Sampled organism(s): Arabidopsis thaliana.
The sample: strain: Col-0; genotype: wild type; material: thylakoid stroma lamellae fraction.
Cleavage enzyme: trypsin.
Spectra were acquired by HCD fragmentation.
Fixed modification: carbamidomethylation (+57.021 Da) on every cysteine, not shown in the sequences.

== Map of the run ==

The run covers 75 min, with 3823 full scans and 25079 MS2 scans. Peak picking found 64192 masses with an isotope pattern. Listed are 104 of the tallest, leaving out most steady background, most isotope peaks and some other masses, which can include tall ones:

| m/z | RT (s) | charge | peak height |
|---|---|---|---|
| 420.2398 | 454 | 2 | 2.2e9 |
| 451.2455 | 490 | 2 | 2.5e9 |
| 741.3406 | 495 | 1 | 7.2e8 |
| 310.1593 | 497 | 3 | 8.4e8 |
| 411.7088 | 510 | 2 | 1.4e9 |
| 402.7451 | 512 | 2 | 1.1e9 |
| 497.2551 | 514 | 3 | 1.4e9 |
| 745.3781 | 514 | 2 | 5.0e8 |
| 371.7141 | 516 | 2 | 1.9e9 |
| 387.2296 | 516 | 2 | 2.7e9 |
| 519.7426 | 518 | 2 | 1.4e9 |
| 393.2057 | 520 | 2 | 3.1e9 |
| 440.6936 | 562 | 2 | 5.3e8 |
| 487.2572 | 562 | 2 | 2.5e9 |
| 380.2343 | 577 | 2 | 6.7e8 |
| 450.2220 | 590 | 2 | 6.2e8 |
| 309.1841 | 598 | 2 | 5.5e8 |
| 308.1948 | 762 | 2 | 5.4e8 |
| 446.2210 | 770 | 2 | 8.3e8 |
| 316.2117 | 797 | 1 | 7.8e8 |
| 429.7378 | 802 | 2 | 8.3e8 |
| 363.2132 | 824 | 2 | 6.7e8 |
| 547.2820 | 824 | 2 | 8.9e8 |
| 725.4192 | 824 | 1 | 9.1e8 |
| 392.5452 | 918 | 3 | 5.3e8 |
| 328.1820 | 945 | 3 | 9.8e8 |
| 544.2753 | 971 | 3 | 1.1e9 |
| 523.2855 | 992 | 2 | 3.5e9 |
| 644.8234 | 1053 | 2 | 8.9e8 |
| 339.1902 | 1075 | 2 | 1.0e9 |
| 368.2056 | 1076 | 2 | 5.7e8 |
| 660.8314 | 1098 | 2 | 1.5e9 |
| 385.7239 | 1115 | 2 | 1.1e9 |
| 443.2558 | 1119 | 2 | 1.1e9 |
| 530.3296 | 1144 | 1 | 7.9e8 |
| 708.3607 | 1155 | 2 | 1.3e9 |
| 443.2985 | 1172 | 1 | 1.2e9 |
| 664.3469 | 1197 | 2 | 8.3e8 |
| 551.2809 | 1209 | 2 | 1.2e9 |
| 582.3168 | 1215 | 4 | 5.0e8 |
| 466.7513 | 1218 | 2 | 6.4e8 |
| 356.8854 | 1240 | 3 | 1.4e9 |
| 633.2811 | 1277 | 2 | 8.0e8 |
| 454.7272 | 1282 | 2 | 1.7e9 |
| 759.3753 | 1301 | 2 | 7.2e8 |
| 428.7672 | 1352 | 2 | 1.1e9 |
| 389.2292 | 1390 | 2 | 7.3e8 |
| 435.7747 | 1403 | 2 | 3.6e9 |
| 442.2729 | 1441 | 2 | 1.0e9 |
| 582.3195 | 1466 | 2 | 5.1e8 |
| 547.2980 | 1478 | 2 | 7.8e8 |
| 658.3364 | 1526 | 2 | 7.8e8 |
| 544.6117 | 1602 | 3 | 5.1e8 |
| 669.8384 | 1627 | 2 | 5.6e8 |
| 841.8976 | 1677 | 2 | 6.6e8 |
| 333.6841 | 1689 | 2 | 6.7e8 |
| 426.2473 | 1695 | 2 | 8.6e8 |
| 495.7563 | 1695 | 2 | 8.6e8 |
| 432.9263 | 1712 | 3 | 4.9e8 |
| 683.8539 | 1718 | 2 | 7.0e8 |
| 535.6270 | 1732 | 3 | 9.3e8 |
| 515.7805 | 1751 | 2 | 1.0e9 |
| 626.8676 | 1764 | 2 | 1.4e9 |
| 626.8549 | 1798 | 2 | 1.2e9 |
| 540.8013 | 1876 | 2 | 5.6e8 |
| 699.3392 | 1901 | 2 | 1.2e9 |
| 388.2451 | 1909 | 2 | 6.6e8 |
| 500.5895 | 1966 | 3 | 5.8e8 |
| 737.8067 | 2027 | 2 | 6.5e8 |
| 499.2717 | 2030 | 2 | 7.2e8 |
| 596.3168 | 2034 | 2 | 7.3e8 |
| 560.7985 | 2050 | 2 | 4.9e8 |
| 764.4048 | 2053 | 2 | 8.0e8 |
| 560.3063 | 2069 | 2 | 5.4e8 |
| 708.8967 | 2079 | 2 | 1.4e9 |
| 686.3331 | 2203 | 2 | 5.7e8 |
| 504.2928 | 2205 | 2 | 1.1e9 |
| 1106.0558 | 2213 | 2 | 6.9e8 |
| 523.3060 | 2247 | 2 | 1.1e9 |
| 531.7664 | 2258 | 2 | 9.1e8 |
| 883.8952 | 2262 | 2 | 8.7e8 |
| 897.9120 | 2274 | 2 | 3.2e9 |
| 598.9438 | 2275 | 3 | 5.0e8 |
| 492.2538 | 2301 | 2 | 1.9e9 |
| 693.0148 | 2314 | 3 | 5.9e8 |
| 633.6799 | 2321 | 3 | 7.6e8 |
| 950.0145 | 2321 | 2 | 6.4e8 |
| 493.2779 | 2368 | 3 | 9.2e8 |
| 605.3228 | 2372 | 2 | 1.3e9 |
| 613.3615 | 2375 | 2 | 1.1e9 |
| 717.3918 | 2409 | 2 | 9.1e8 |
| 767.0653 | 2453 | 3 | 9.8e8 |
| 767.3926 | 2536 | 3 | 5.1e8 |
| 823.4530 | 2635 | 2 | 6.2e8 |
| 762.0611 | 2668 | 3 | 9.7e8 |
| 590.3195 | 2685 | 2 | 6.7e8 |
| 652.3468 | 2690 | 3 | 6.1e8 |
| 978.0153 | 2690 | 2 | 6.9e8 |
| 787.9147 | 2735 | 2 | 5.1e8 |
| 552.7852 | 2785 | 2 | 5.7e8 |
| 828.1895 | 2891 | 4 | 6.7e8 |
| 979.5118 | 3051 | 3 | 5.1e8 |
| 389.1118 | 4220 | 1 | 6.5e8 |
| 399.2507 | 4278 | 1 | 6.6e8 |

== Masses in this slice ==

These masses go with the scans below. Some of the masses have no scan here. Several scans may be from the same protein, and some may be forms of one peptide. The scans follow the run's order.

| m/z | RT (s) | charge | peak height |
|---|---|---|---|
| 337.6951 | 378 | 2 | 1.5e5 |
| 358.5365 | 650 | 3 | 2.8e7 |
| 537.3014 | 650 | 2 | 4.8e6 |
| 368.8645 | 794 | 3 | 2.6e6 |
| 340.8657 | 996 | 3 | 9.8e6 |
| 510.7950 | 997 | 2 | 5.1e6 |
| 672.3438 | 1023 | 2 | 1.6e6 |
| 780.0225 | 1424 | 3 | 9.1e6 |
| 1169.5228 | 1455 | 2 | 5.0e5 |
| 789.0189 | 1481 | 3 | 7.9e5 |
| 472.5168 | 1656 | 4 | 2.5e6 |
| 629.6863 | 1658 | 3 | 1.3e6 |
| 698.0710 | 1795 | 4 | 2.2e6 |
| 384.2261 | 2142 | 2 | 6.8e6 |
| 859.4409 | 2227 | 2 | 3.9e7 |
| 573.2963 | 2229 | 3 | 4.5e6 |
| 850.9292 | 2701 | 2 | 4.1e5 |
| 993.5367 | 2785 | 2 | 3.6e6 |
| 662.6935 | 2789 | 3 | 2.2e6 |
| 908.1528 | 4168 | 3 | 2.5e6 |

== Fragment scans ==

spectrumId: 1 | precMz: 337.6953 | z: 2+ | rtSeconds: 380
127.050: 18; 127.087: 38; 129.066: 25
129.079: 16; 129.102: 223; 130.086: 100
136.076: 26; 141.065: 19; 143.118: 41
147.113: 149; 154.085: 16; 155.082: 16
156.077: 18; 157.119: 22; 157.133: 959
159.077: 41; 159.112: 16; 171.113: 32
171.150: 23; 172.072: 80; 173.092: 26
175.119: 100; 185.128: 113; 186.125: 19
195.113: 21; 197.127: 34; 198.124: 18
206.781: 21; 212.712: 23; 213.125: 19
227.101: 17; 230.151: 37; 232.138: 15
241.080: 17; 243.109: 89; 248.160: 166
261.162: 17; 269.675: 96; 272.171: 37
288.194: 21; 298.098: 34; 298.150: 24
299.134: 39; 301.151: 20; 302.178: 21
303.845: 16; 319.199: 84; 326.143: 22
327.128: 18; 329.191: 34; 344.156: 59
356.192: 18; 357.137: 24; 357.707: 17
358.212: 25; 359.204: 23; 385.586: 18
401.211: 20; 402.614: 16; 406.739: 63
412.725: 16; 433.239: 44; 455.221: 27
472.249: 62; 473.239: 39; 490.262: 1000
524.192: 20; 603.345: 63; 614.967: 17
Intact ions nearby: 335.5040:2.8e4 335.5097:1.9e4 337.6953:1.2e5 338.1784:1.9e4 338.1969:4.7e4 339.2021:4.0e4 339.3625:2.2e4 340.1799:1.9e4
Assignment: AIGNATK [99%]
Source protein: Protein PLASTID TRANSCRIPTIONALLY ACTIVE 16, chloroplastic (PTAC16, Q9STF2)
Explained peaks:
  129.102 y1-H2O
  130.086 y1-NH3
  143.118 IG-CO internal
  147.113 y1
  155.082 AT-H2O internal
  157.133 a2
  171.113 IG internal
  172.072 GN internal
  173.092 AT internal
  185.128 b2
  230.151 y2-H2O
  243.109 GNA internal
  248.160 y2
  302.178 y6^2
  319.199 y3
  344.156 GNAT internal
  356.192 b4
  433.239 y4
  472.249 y5-H2O
  473.239 y5-NH3
  490.262 y5
  603.345 y6

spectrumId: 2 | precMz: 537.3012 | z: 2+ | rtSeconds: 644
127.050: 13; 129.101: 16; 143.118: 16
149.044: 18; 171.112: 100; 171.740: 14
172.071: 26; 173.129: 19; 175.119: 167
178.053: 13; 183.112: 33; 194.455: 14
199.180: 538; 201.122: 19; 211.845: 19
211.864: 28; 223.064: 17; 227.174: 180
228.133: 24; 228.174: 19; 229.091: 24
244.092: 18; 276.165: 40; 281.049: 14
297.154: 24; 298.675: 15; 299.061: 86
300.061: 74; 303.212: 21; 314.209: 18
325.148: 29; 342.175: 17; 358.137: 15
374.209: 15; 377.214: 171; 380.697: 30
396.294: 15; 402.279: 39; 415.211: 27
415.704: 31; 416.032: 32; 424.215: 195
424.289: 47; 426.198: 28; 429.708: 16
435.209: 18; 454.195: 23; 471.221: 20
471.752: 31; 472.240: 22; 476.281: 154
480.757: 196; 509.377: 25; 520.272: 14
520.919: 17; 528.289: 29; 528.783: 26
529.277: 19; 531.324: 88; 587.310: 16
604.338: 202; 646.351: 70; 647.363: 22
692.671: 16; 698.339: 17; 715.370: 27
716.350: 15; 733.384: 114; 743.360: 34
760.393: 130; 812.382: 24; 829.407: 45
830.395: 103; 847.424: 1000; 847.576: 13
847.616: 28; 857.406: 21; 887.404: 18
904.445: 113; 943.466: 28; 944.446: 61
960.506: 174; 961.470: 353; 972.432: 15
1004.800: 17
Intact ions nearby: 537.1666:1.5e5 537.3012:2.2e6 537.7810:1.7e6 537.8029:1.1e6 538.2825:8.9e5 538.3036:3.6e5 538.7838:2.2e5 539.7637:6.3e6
Assignment: ILSNDEVKR [99%]
Source protein: Protein PLASTID TRANSCRIPTIONALLY ACTIVE 16, chloroplastic (PTAC16, Q9STF2)
Explained peaks:
  173.129 LS-CO internal
  175.119 y1
  183.112 LS-H2O internal
  199.180 a2
  201.122 LS internal
  227.174 b2
  303.212 y2
  314.209 b3
  380.697 y6^2
  402.279 y3
  415.211 y7-H2O^2
  415.704 y7-NH3^2
  424.215 y7^2
  471.752 y8-H2O^2
  472.240 y8-NH3^2
  480.757 y8^2
  528.289 p-H2O^2
  528.783 p-NH3^2
  531.324 y4
  646.351 y5
  743.360 y6-NH3
  760.393 y6
  829.407 y7-H2O
  830.395 y7-NH3
  847.424 y7
  960.506 y8

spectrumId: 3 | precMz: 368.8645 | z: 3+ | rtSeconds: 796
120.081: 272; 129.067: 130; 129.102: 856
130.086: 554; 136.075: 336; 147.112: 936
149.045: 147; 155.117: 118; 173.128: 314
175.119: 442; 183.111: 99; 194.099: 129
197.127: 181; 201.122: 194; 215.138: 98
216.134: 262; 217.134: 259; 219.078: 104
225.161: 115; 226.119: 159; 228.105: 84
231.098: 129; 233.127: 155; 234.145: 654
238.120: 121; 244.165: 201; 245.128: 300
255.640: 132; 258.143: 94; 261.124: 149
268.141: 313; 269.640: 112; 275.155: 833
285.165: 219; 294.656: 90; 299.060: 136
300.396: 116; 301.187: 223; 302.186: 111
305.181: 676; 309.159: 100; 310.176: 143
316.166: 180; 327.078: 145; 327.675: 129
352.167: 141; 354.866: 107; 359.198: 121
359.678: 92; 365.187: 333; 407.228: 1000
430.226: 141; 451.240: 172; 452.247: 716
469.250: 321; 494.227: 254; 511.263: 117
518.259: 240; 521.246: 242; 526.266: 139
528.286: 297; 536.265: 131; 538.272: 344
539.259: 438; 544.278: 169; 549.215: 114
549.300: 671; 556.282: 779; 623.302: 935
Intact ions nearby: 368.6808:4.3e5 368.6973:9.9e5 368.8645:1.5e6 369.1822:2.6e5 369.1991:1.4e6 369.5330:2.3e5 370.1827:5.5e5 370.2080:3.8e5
Assignment: QRPSSPFASK [99%]
Source protein: Protein PLASTID TRANSCRIPTIONALLY ACTIVE 16, chloroplastic (PTAC16, Q9STF2)
Explained peaks:
  120.081 immonium F
  129.102 y1-H2O
  130.086 y1-NH3
  147.112 y1
  216.134 y2-H2O
  217.134 PF-CO internal
  234.145 y2
  245.128 PF internal
  268.141 b2-NH3
  269.640 b5-H2O^2
  275.155 y5^2
  285.165 b2
  305.181 y3
  316.166 PFA internal
  451.240 b4-H2O
  452.247 y4
  469.250 b4
  528.286 a5
  538.272 b5-H2O
  539.259 b5-NH3
  549.300 y5
  556.282 b5

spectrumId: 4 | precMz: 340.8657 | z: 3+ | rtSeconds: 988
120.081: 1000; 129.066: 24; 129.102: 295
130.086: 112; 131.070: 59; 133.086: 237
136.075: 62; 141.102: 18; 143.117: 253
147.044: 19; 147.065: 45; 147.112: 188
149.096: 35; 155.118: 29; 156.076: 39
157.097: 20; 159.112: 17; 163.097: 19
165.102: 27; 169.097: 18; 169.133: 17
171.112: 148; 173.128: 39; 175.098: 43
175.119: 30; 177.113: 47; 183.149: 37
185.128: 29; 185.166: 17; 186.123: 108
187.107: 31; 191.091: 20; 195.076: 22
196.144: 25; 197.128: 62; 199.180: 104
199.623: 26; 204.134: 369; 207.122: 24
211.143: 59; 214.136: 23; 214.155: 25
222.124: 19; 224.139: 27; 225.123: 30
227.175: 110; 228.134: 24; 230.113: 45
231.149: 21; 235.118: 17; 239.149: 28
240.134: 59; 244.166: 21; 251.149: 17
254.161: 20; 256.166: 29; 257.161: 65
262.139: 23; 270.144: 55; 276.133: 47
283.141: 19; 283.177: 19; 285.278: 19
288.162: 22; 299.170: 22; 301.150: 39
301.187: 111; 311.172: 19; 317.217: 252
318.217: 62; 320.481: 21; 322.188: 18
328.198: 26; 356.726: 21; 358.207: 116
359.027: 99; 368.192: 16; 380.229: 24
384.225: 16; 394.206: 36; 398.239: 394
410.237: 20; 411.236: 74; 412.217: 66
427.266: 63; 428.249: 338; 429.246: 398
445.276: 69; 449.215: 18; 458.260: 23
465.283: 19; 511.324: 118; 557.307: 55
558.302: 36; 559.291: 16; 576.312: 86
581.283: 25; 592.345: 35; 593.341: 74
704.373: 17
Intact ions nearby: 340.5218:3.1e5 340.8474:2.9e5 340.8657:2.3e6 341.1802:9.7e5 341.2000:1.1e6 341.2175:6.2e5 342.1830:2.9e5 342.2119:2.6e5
Assignment: KQTAFQLGK [99%]
Source protein: Protein PLASTID TRANSCRIPTIONALLY ACTIVE 16, chloroplastic (PTAC16, Q9STF2)
Explained peaks:
  120.081 b2-H2O^2
  129.102 y1-H2O
  130.086 y1-NH3
  143.117 LG-CO internal
  147.112 y1
  159.112 y3^2
  171.112 LG internal
  186.123 y2-H2O
  187.107 y2-NH3
  204.134 y2
  230.113 QT internal
  239.149 b2-H2O
  240.134 b2-NH3
  257.161 b2
  276.133 FQ internal
  283.141 QTA-H2O internal
  288.162 y5-NH3^2
  299.170 QLG internal
  301.150 QTA internal
  317.217 y3
  358.207 b3
  411.236 b4-H2O
  412.217 b4-NH3
  427.266 y4-H2O
  428.249 y4-NH3
  429.246 b4
  445.276 y4
  558.302 b5-H2O
  559.291 b5-NH3
  576.312 b5
  592.345 y5
  704.373 b6

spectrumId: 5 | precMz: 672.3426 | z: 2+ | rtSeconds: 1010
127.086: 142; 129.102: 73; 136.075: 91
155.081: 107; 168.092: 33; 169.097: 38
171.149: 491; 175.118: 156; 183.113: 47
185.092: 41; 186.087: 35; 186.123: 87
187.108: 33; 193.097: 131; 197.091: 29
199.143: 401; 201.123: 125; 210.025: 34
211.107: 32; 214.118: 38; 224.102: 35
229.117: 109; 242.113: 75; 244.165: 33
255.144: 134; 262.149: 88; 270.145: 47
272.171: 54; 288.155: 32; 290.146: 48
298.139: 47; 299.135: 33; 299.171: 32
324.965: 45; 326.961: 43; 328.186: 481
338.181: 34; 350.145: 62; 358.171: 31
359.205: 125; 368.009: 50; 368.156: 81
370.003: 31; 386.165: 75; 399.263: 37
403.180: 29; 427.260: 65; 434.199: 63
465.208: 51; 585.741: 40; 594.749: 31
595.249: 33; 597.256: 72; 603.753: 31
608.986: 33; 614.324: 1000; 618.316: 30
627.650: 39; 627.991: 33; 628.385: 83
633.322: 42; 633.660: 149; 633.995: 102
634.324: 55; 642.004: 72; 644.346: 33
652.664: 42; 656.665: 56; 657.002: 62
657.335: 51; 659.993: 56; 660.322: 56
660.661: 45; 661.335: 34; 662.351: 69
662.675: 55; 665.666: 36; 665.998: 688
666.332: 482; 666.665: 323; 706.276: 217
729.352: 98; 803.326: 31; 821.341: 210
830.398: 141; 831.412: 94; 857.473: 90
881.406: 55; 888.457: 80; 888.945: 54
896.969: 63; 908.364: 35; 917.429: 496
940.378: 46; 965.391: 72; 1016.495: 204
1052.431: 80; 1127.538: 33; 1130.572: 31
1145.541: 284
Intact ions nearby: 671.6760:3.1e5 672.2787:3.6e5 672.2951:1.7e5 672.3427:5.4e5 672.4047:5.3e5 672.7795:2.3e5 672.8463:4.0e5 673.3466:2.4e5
Assignment: VVEVSTDPSAPSR [99%]
Source protein: Protein PLASTID TRANSCRIPTIONALLY ACTIVE 16, chloroplastic (PTAC16, Q9STF2)
Explained peaks:
  171.149 a2
  175.118 y1
  199.143 b2
  262.149 y2
  270.145 VST-H2O internal
  288.155 VST internal
  328.186 b3
  359.205 y3
  403.180 VSTD internal
  614.324 y6
  729.352 y7
  830.398 y8
  917.429 y9
  1016.495 y10
  1127.538 y11-H2O
  1145.541 y11

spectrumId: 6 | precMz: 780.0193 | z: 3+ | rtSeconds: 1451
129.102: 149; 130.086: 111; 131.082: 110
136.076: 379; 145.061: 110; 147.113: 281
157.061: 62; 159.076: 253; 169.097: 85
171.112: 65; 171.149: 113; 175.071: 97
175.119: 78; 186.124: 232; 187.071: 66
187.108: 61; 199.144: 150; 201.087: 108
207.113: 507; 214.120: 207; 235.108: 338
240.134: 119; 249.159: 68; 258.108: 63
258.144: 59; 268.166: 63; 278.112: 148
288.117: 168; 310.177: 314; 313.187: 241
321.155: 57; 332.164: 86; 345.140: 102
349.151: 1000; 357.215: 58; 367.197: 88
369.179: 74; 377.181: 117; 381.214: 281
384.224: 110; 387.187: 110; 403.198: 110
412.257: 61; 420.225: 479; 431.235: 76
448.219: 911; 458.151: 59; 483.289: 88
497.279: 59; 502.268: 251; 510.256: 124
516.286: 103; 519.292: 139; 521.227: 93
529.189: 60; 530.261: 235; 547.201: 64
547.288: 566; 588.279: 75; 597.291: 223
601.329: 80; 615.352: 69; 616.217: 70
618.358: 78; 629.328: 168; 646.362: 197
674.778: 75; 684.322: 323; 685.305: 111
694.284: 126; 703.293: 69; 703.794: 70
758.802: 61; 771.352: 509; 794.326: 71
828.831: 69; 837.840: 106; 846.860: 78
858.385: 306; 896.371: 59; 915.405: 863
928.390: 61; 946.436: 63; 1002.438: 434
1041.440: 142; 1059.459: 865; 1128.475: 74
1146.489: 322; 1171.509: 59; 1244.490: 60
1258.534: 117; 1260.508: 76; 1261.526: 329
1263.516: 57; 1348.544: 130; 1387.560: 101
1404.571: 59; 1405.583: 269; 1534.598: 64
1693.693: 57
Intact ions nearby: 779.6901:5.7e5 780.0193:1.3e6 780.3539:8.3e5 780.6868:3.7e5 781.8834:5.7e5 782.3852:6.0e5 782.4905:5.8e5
Assignment: AYNVVVSAEGSN[Deamidated]SGSGSSSSEAYK [98%]
Source protein: Protein PLASTID TRANSCRIPTIONALLY ACTIVE 16, chloroplastic (PTAC16, Q9STF2)
Explained peaks:
  129.102 y1-H2O
  130.086 y1-NH3
  131.082 SA-CO internal
  136.076 immonium Y
  145.061 GS internal
  147.113 y1
  157.061 SS-H2O internal
  159.076 SA internal
  169.097 VS-H2O internal
  171.149 VV-CO internal
  175.071 SS internal
  186.124 NV-CO internal
  187.071 EG internal
  187.108 VS internal
  199.144 VV internal
  201.087 AE internal
  207.113 a2
  214.120 NV internal
  235.108 b2
  240.134 VSA-H2O internal
  258.108 AEG internal
  258.144 VSA internal
  278.112 YN internal
  288.117 SAE internal
  310.177 y2
  313.187 NVV internal
  321.155 a3
  345.140 SAEG internal
  349.151 b3
  357.215 VVSA internal
  377.181 YNV internal
  381.214 y3
  387.187 VSAE internal
  412.257 NVVV internal
  420.225 a4
  448.219 b4
  510.256 y4
  519.292 a5
  521.227 y11-H2O^2
  530.261 b5-NH3
  547.288 b5
  597.291 y5
  618.358 a6
  629.328 b6-NH3
  646.362 b6
  674.778 y14^2
  684.322 y6
  694.284 y15-H2O^2
  703.293 y15^2
  703.794 y15^2 iso1
  758.802 y16-H2O^2
  771.352 y7
  794.326 y17-H2O^2
  837.840 y18-H2O^2
  858.385 y8
  896.371 y19^2
  915.405 y9
  1002.438 y10
  1041.440 y11-H2O
  1059.459 y11
  1128.475 y12-H2O
  1146.489 y12
  1244.490 y13-NH3
  1261.526 y13
  1348.544 y14
  1387.560 y15-H2O
  1405.583 y15
  1534.598 y16

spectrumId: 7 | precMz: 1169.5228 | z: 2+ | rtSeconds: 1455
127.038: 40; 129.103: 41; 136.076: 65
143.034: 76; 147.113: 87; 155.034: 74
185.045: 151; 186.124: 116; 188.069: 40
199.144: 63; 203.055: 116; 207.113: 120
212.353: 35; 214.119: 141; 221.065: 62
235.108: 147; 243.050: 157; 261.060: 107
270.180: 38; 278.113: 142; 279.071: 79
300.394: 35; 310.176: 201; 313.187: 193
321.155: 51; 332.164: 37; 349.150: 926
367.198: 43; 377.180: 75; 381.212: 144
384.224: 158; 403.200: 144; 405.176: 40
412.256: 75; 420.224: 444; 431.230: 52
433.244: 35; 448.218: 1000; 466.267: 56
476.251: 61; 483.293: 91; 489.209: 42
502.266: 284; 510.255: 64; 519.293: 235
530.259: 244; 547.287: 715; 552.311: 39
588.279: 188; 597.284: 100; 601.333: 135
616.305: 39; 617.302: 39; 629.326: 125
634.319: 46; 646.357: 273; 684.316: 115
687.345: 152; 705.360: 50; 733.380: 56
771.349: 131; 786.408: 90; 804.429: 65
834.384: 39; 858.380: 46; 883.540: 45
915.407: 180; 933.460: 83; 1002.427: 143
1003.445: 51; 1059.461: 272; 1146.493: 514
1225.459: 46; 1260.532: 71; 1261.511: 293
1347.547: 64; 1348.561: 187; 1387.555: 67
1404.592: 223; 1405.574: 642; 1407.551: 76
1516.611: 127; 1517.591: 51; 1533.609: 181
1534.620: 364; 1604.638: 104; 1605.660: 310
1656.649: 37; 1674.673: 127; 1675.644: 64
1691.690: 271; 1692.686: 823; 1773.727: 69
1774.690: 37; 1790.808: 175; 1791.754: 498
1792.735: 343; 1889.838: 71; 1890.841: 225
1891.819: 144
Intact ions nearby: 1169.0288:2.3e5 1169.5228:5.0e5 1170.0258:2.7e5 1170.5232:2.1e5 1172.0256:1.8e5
Same neutral mass as scan 6, in a different charge state and at about the same time. Shared peaks include that scan's y9, y10, y11, y12, y13, y14, y15 and y16.
Assignment: AYNVVVSAEGSN[Deamidated]SGSGSSSSEAYK [95%]
Source protein: Protein PLASTID TRANSCRIPTIONALLY ACTIVE 16, chloroplastic (PTAC16, Q9STF2)
Explained peaks:
  129.103 y1-H2O
  136.076 immonium Y
  147.113 y1
  186.124 NV-CO internal
  199.144 VV internal
  207.113 a2
  214.119 NV internal
  235.108 b2
  278.113 YN internal
  310.176 y2
  313.187 NVV internal
  321.155 a3
  349.150 b3
  377.180 YNV internal
  381.212 y3
  412.256 NVVV internal
  420.224 a4
  448.218 b4
  476.251 YNVV internal
  510.255 y4
  519.293 a5
  530.259 b5-NH3
  547.287 b5
  597.284 y5
  629.326 b6-NH3
  646.357 b6
  684.316 y6
  733.380 b7
  771.349 y7
  786.408 b8-H2O
  804.429 b8
  858.380 y8
  915.407 y9
  933.460 b9
  1002.427 y10
  1059.461 y11
  1146.493 y12
  1261.511 y13
  1348.561 y14
  1387.555 y15-H2O
  1405.574 y15
  1516.611 y16-H2O
  1517.591 y16-NH3
  1534.620 y16
  1605.660 y17
  1674.673 y18-H2O
  1675.644 y18-NH3
  1692.686 y18
  1773.727 y19-H2O
  1791.754 y19
  1890.841 y20

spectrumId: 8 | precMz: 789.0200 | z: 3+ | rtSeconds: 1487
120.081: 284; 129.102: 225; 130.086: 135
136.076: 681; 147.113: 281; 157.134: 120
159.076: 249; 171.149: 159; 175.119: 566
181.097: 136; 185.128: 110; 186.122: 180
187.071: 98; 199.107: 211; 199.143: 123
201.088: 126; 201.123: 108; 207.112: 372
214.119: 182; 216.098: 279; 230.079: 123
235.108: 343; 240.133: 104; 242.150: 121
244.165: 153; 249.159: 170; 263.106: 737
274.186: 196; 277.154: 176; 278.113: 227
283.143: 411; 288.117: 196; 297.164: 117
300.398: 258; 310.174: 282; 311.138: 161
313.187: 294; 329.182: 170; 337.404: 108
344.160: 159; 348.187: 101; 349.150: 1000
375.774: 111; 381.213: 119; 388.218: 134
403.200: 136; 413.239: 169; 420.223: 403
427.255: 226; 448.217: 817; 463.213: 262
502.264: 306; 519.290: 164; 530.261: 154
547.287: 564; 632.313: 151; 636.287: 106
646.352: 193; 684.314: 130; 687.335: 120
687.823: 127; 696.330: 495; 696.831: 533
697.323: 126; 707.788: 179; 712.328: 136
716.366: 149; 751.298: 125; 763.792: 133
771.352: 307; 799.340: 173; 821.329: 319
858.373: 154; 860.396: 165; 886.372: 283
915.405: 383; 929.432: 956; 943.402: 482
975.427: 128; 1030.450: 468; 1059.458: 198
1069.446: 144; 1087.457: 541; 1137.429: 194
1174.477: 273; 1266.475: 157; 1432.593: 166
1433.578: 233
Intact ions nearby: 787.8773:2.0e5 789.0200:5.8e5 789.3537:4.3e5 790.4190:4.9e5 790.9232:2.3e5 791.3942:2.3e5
Assignment: AYNVVVSAEGSNSGSGS[Formyl]SSSEAYK [35%] / AYNVVVSAEGSNSGS[Formyl]GSSSSEAYK [30%] / AYNVVVSAEGSNSGSGSS[Formyl]SSEAYK [15%] / AYNVVVSAEGSNS[Formyl]GSGSSSSEAYK [5%]
Positional isomers that this scan does not fully resolve.
Source protein: Protein PLASTID TRANSCRIPTIONALLY ACTIVE 16, chloroplastic (PTAC16, Q9STF2)
Explained peaks for the first candidate:
  129.102 y1-H2O
  130.086 y1-NH3
  136.076 immonium Y
  147.113 y1
  207.112 a2
  235.108 b2
  288.117 SAE internal
  310.174 y2
  313.187 NVV internal
  349.150 b3
  381.213 y3
  420.223 a4
  448.217 b4
  519.290 a5
  530.261 b5-NH3
  547.287 b5
  646.352 b6
  684.314 y6
  707.788 y15-H2O^2
  716.366 b7-NH3
  771.352 y7
  886.372 y8
  943.402 y9
  1030.450 y10
  1069.446 y11-H2O
  1087.457 y11
  1174.477 y12
  1432.593 y15

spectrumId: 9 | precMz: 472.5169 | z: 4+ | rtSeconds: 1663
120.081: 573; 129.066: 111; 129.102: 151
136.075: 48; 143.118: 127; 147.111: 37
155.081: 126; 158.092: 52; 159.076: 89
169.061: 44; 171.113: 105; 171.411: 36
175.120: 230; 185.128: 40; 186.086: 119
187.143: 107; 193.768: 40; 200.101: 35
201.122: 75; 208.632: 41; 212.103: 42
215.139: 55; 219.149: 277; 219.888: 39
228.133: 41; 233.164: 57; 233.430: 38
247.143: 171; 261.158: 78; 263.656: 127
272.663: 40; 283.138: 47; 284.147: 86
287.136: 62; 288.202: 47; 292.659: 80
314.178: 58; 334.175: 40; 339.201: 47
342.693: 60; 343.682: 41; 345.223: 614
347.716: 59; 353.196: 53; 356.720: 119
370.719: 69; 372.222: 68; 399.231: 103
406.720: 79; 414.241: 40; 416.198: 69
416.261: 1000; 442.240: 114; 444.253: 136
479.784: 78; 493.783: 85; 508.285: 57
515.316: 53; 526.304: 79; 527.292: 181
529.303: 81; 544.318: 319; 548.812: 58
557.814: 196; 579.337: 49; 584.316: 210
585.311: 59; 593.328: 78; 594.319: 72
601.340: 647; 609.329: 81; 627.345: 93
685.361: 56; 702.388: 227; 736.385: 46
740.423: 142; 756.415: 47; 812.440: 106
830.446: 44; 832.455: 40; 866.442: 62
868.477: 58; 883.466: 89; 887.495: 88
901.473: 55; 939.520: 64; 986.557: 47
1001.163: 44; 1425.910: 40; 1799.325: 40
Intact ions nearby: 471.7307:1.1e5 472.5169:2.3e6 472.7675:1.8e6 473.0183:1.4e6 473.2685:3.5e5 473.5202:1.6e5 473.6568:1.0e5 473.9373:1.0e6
Assignment: KKDPGTIFVAGATGQAGIR [99%]
Source protein: Protein PLASTID TRANSCRIPTIONALLY ACTIVE 16, chloroplastic (PTAC16, Q9STF2)
Explained peaks:
  120.081 immonium F
  129.066 AG internal
  129.102 b2^2
  143.118 VA-CO internal
  155.081 PG internal
  158.092 y1-NH3
  159.076 GT internal
  171.113 VA internal
  175.120 y1
  186.086 GQ internal
  187.143 TI-CO internal
  200.101 QA internal
  208.632 y4^2
  215.139 TI internal
  219.149 FV-CO internal
  228.133 VAG internal
  233.164 IF-CO internal
  247.143 FV internal
  261.158 IF internal
  263.656 b5^2
  272.663 y5^2
  287.136 TGQ internal
  288.202 y2
  292.659 y6-NH3^2
  314.178 b6^2
  342.693 y7-H2O^2
  345.223 y3
  370.719 b7^2
  372.222 b3
  399.231 y4-NH3
  406.720 y9-H2O^2
  416.261 y4
  442.240 y10-H2O^2
  444.253 b8^2
  493.783 b9^2
  508.285 b5-H2O
  527.292 y5-NH3
  529.303 b10^2
  544.318 y5
  548.812 b11-H2O^2
  557.814 b11^2
  584.316 y6-NH3
  593.328 b12^2
  601.340 y6
  609.329 b6-H2O
  627.345 b6
  685.361 y7-NH3
  702.388 y7
  740.423 b7
  812.440 y9-H2O
  830.446 y9
  883.466 y10-H2O
  887.495 b8
  901.473 y10
  986.557 b9

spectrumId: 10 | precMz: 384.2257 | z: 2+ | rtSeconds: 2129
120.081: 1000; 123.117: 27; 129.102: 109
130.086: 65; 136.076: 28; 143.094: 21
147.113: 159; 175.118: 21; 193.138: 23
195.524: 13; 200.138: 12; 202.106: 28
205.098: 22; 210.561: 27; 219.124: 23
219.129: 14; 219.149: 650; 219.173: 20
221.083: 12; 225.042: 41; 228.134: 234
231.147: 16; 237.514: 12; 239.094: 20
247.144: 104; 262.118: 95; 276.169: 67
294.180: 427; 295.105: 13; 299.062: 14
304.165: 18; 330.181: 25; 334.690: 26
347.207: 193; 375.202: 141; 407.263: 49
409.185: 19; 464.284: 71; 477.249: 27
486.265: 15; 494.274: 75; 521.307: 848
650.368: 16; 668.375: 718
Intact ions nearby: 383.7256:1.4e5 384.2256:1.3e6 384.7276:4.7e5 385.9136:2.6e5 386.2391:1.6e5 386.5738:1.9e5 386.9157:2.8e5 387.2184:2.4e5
Assignment: VFGGLFK [99%]
Source protein: Protein PLASTID TRANSCRIPTIONALLY ACTIVE 16, chloroplastic (PTAC16, Q9STF2)
Explained peaks:
  120.081 immonium F
  129.102 y1-H2O
  130.086 y1-NH3
  147.113 y1
  205.098 FG internal
  219.149 a2
  228.134 GGL internal
  247.144 b2
  262.118 FGG internal
  276.169 a3
  294.180 y2
  304.165 b3
  334.690 y6^2
  375.202 FGGL internal
  407.263 y3
  464.284 y4
  521.307 y5
  668.375 y6

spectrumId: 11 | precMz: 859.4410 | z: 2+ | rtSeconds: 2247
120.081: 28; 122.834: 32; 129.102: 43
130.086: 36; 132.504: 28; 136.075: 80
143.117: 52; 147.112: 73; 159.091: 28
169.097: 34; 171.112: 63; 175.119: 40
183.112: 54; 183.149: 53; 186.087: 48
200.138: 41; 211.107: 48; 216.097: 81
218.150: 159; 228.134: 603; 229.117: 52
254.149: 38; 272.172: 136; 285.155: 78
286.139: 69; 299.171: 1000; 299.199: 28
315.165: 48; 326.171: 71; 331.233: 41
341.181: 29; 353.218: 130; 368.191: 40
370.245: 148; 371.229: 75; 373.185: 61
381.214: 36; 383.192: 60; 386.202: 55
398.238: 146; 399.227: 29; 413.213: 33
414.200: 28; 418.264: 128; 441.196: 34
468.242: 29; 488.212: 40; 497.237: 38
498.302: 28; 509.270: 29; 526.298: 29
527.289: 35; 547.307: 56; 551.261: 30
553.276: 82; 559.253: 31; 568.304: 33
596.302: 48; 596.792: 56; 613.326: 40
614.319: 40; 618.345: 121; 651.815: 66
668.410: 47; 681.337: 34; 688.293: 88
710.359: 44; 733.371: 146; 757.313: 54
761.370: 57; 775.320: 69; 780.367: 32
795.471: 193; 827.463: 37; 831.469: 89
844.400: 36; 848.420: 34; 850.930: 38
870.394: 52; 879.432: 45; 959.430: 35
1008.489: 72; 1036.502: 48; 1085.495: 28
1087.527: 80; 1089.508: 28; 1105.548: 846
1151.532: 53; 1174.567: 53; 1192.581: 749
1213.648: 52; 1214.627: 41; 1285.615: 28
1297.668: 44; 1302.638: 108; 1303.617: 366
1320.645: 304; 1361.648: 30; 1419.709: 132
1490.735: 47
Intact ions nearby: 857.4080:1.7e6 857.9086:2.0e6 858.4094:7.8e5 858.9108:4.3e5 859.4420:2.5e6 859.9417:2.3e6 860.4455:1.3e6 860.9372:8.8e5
Assignment: LNAVQSPFQDAESIAK [99%]
Source protein: Protein PLASTID TRANSCRIPTIONALLY ACTIVE 16, chloroplastic (PTAC16, Q9STF2)
Explained peaks:
  120.081 immonium F
  129.102 y1-H2O
  130.086 y1-NH3
  143.117 AV-CO internal
  147.112 y1
  171.112 AV internal
  186.087 NA internal
  200.138 a2
  211.107 b2-NH3
  216.097 QS internal
  218.150 y2
  228.134 b2
  285.155 NAV internal
  299.171 b3
  315.165 VQS internal
  331.233 y3
  370.245 a4
  373.185 PFQ internal
  381.214 b4-NH3
  386.202 AVQS internal
  398.238 b4
  413.213 NAVQ internal
  418.264 y4
  488.212 PFQD internal
  498.302 a5
  509.270 b5-NH3
  526.298 b5
  547.307 y5
  553.276 y10^2
  559.253 PFQDA internal
  596.302 b6-NH3
  596.792 y11^2
  613.326 b6
  618.345 y6
  651.815 y12-H2O^2
  688.293 PFQDAE internal
  710.359 y13^2
  733.371 y7
  844.400 y8-NH3
  850.930 p-NH3^2
  1008.489 y9
  1087.527 y10-H2O
  1105.548 y10
  1174.567 y11-H2O
  1192.581 y11
  1302.638 y12-H2O
  1303.617 y12-NH3
  1320.645 y12
  1419.709 y13
  1490.735 y14

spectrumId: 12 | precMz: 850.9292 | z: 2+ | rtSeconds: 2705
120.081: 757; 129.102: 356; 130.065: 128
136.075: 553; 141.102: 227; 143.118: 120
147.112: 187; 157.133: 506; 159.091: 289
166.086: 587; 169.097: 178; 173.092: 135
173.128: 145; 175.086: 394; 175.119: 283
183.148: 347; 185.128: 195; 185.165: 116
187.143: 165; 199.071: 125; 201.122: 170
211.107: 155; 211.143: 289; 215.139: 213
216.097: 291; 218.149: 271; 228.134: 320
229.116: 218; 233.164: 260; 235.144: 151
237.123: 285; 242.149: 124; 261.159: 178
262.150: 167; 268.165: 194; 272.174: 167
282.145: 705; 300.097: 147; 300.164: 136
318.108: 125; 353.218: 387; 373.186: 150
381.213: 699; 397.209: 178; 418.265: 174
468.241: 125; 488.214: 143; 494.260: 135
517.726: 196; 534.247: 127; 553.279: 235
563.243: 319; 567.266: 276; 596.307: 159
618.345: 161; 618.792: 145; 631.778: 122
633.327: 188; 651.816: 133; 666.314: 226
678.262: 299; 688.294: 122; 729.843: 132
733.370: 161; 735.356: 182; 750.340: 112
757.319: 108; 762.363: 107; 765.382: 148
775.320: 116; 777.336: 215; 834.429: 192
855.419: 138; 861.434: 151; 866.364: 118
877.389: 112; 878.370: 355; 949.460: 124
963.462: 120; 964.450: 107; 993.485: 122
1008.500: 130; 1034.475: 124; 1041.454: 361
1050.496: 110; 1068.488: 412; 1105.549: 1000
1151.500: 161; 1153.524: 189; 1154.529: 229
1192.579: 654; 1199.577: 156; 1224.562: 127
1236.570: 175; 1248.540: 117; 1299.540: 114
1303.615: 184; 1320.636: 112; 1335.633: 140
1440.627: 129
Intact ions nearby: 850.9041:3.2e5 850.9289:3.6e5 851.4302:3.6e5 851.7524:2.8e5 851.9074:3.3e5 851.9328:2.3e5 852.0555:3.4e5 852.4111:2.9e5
Compared with scan 11, the neutral mass is about 17.02 Da lighter. Shared peaks include that scan's y4, y6, y7, y9, y10, y10^2, y11 and y12. Moved by the same mass: scan 11's b2 to 211.107, b3 to 282.145, b4 to 381.213, b6 to 596.307.
Assignment: LN[Ammonia-loss]AVQSPFQDAESIAK [60%]
Source protein: Protein PLASTID TRANSCRIPTIONALLY ACTIVE 16, chloroplastic (PTAC16, Q9STF2), if the peptide is right
Explained peaks:
  120.081 immonium F
  129.102 y1-H2O
  147.112 y1
  201.122 y2-NH3
  211.107 b2
  218.149 y2
  282.145 b3
  353.218 a4
  373.186 PFQ internal
  381.213 b4
  418.265 y4
  488.214 PFQD internal
  553.279 y10^2
  596.307 b6
  618.345 y6
  651.816 y12-H2O^2
  688.294 PFQDAE internal
  733.370 y7
  861.434 y8
  1008.500 y9
  1105.549 y10
  1192.579 y11
  1303.615 y12-NH3
  1320.636 y12

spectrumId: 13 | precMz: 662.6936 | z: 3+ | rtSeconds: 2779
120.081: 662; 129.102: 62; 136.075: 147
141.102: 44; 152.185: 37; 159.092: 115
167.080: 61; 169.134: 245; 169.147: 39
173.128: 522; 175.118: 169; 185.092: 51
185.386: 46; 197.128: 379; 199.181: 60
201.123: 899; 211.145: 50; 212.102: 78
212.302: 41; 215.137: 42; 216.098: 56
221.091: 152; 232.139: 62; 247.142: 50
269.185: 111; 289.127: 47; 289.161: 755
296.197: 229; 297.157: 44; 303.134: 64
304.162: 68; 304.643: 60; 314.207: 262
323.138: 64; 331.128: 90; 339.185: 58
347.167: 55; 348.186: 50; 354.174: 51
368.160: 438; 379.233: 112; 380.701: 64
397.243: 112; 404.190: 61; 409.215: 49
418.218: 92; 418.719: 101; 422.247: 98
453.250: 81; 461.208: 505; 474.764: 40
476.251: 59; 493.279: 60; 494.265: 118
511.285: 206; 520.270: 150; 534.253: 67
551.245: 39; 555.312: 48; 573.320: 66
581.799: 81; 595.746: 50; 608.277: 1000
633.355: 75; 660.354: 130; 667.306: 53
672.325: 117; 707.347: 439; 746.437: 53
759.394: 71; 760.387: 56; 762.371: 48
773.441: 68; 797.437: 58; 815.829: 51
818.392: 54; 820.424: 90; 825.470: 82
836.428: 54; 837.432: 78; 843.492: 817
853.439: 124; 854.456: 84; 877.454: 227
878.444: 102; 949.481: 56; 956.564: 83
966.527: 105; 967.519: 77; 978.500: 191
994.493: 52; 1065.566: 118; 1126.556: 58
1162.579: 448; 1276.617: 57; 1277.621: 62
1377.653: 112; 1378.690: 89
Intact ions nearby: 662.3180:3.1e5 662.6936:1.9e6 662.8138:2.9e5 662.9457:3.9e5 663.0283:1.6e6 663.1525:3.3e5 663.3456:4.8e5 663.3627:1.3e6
Assignment: SLIPVVTNPSTGLVFGN[Deamidated]NR [95%]
Source protein: Protein PLASTID TRANSCRIPTIONALLY ACTIVE 16, chloroplastic (PTAC16, Q9STF2)
Explained peaks:
  120.081 immonium F
  167.080 PS-H2O internal
  169.134 PV-CO internal
  173.128 a2
  175.118 y1
  185.092 PS internal
  197.128 PV internal
  201.123 b2
  211.145 IP internal
  212.102 NP internal
  216.098 TN internal
  247.142 VF internal
  289.161 y2
  296.197 b3-H2O
  304.643 y5^2
  314.207 b3
  354.174 y6^2
  397.243 PVVT internal
  404.190 y3
  461.208 y4
  511.285 PVVTN internal
  555.312 PSTGLV internal
  581.799 y11^2
  608.277 y5
  707.347 y6
  820.424 y7
  877.454 y8
  978.500 y9
  1162.579 y11
  1276.617 y12
  1277.621 y12 iso1
  1377.653 y13

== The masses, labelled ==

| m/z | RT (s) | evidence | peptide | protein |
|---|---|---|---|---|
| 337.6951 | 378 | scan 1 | AIGNATK | PTAC16 |
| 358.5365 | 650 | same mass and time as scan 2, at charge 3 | ILSNDEVKR | PTAC16 |
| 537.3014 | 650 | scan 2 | ILSNDEVKR | PTAC16 |
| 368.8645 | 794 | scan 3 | QRPSSPFASK | PTAC16 |
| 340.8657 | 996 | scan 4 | KQTAFQLGK | PTAC16 |
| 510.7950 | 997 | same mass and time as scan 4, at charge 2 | KQTAFQLGK | PTAC16 |
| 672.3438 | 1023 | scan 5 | VVEVSTDPSAPSR | PTAC16 |
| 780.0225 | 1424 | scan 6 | AYNVVVSAEGSN[Deamidated]SGSGSSSSEAYK | PTAC16 |
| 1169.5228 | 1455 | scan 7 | AYNVVVSAEGSN[Deamidated]SGSGSSSSEAYK | PTAC16 |
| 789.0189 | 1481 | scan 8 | AYNVVVSAEGSNSGSGS[Formyl]SSSEAYK (site uncertain) | PTAC16 |
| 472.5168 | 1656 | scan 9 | KKDPGTIFVAGATGQAGIR | PTAC16 |
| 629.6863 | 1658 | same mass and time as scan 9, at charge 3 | KKDPGTIFVAGATGQAGIR | PTAC16 |
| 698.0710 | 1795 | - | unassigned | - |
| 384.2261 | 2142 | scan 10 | VFGGLFK | PTAC16 |
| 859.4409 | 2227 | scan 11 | LNAVQSPFQDAESIAK | PTAC16 |
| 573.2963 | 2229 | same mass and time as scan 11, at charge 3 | LNAVQSPFQDAESIAK | PTAC16 |
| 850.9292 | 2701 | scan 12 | LN[Ammonia-loss]AVQSPFQDAESIAK (uncertain) | PTAC16, if the peptide is right |
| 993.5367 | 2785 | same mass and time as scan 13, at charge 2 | SLIPVVTNPSTGLVFGN[Deamidated]NR | PTAC16 |
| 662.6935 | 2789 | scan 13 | SLIPVVTNPSTGLVFGN[Deamidated]NR | PTAC16 |
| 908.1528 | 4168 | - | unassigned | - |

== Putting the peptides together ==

- Scans 1, 2, 3, 4, 5, 6, 7, 8, 9, 10, 11 and 13: 10 peptides of Protein PLASTID TRANSCRIPTIONALLY ACTIVE 16, chloroplastic (PTAC16, Q9STF2). These scans cover residues 32-40, 69-106, 140-171, 272-295, 319-331, 470-479 and 495-501 of its 510 residues. Scan 12 may belong here too.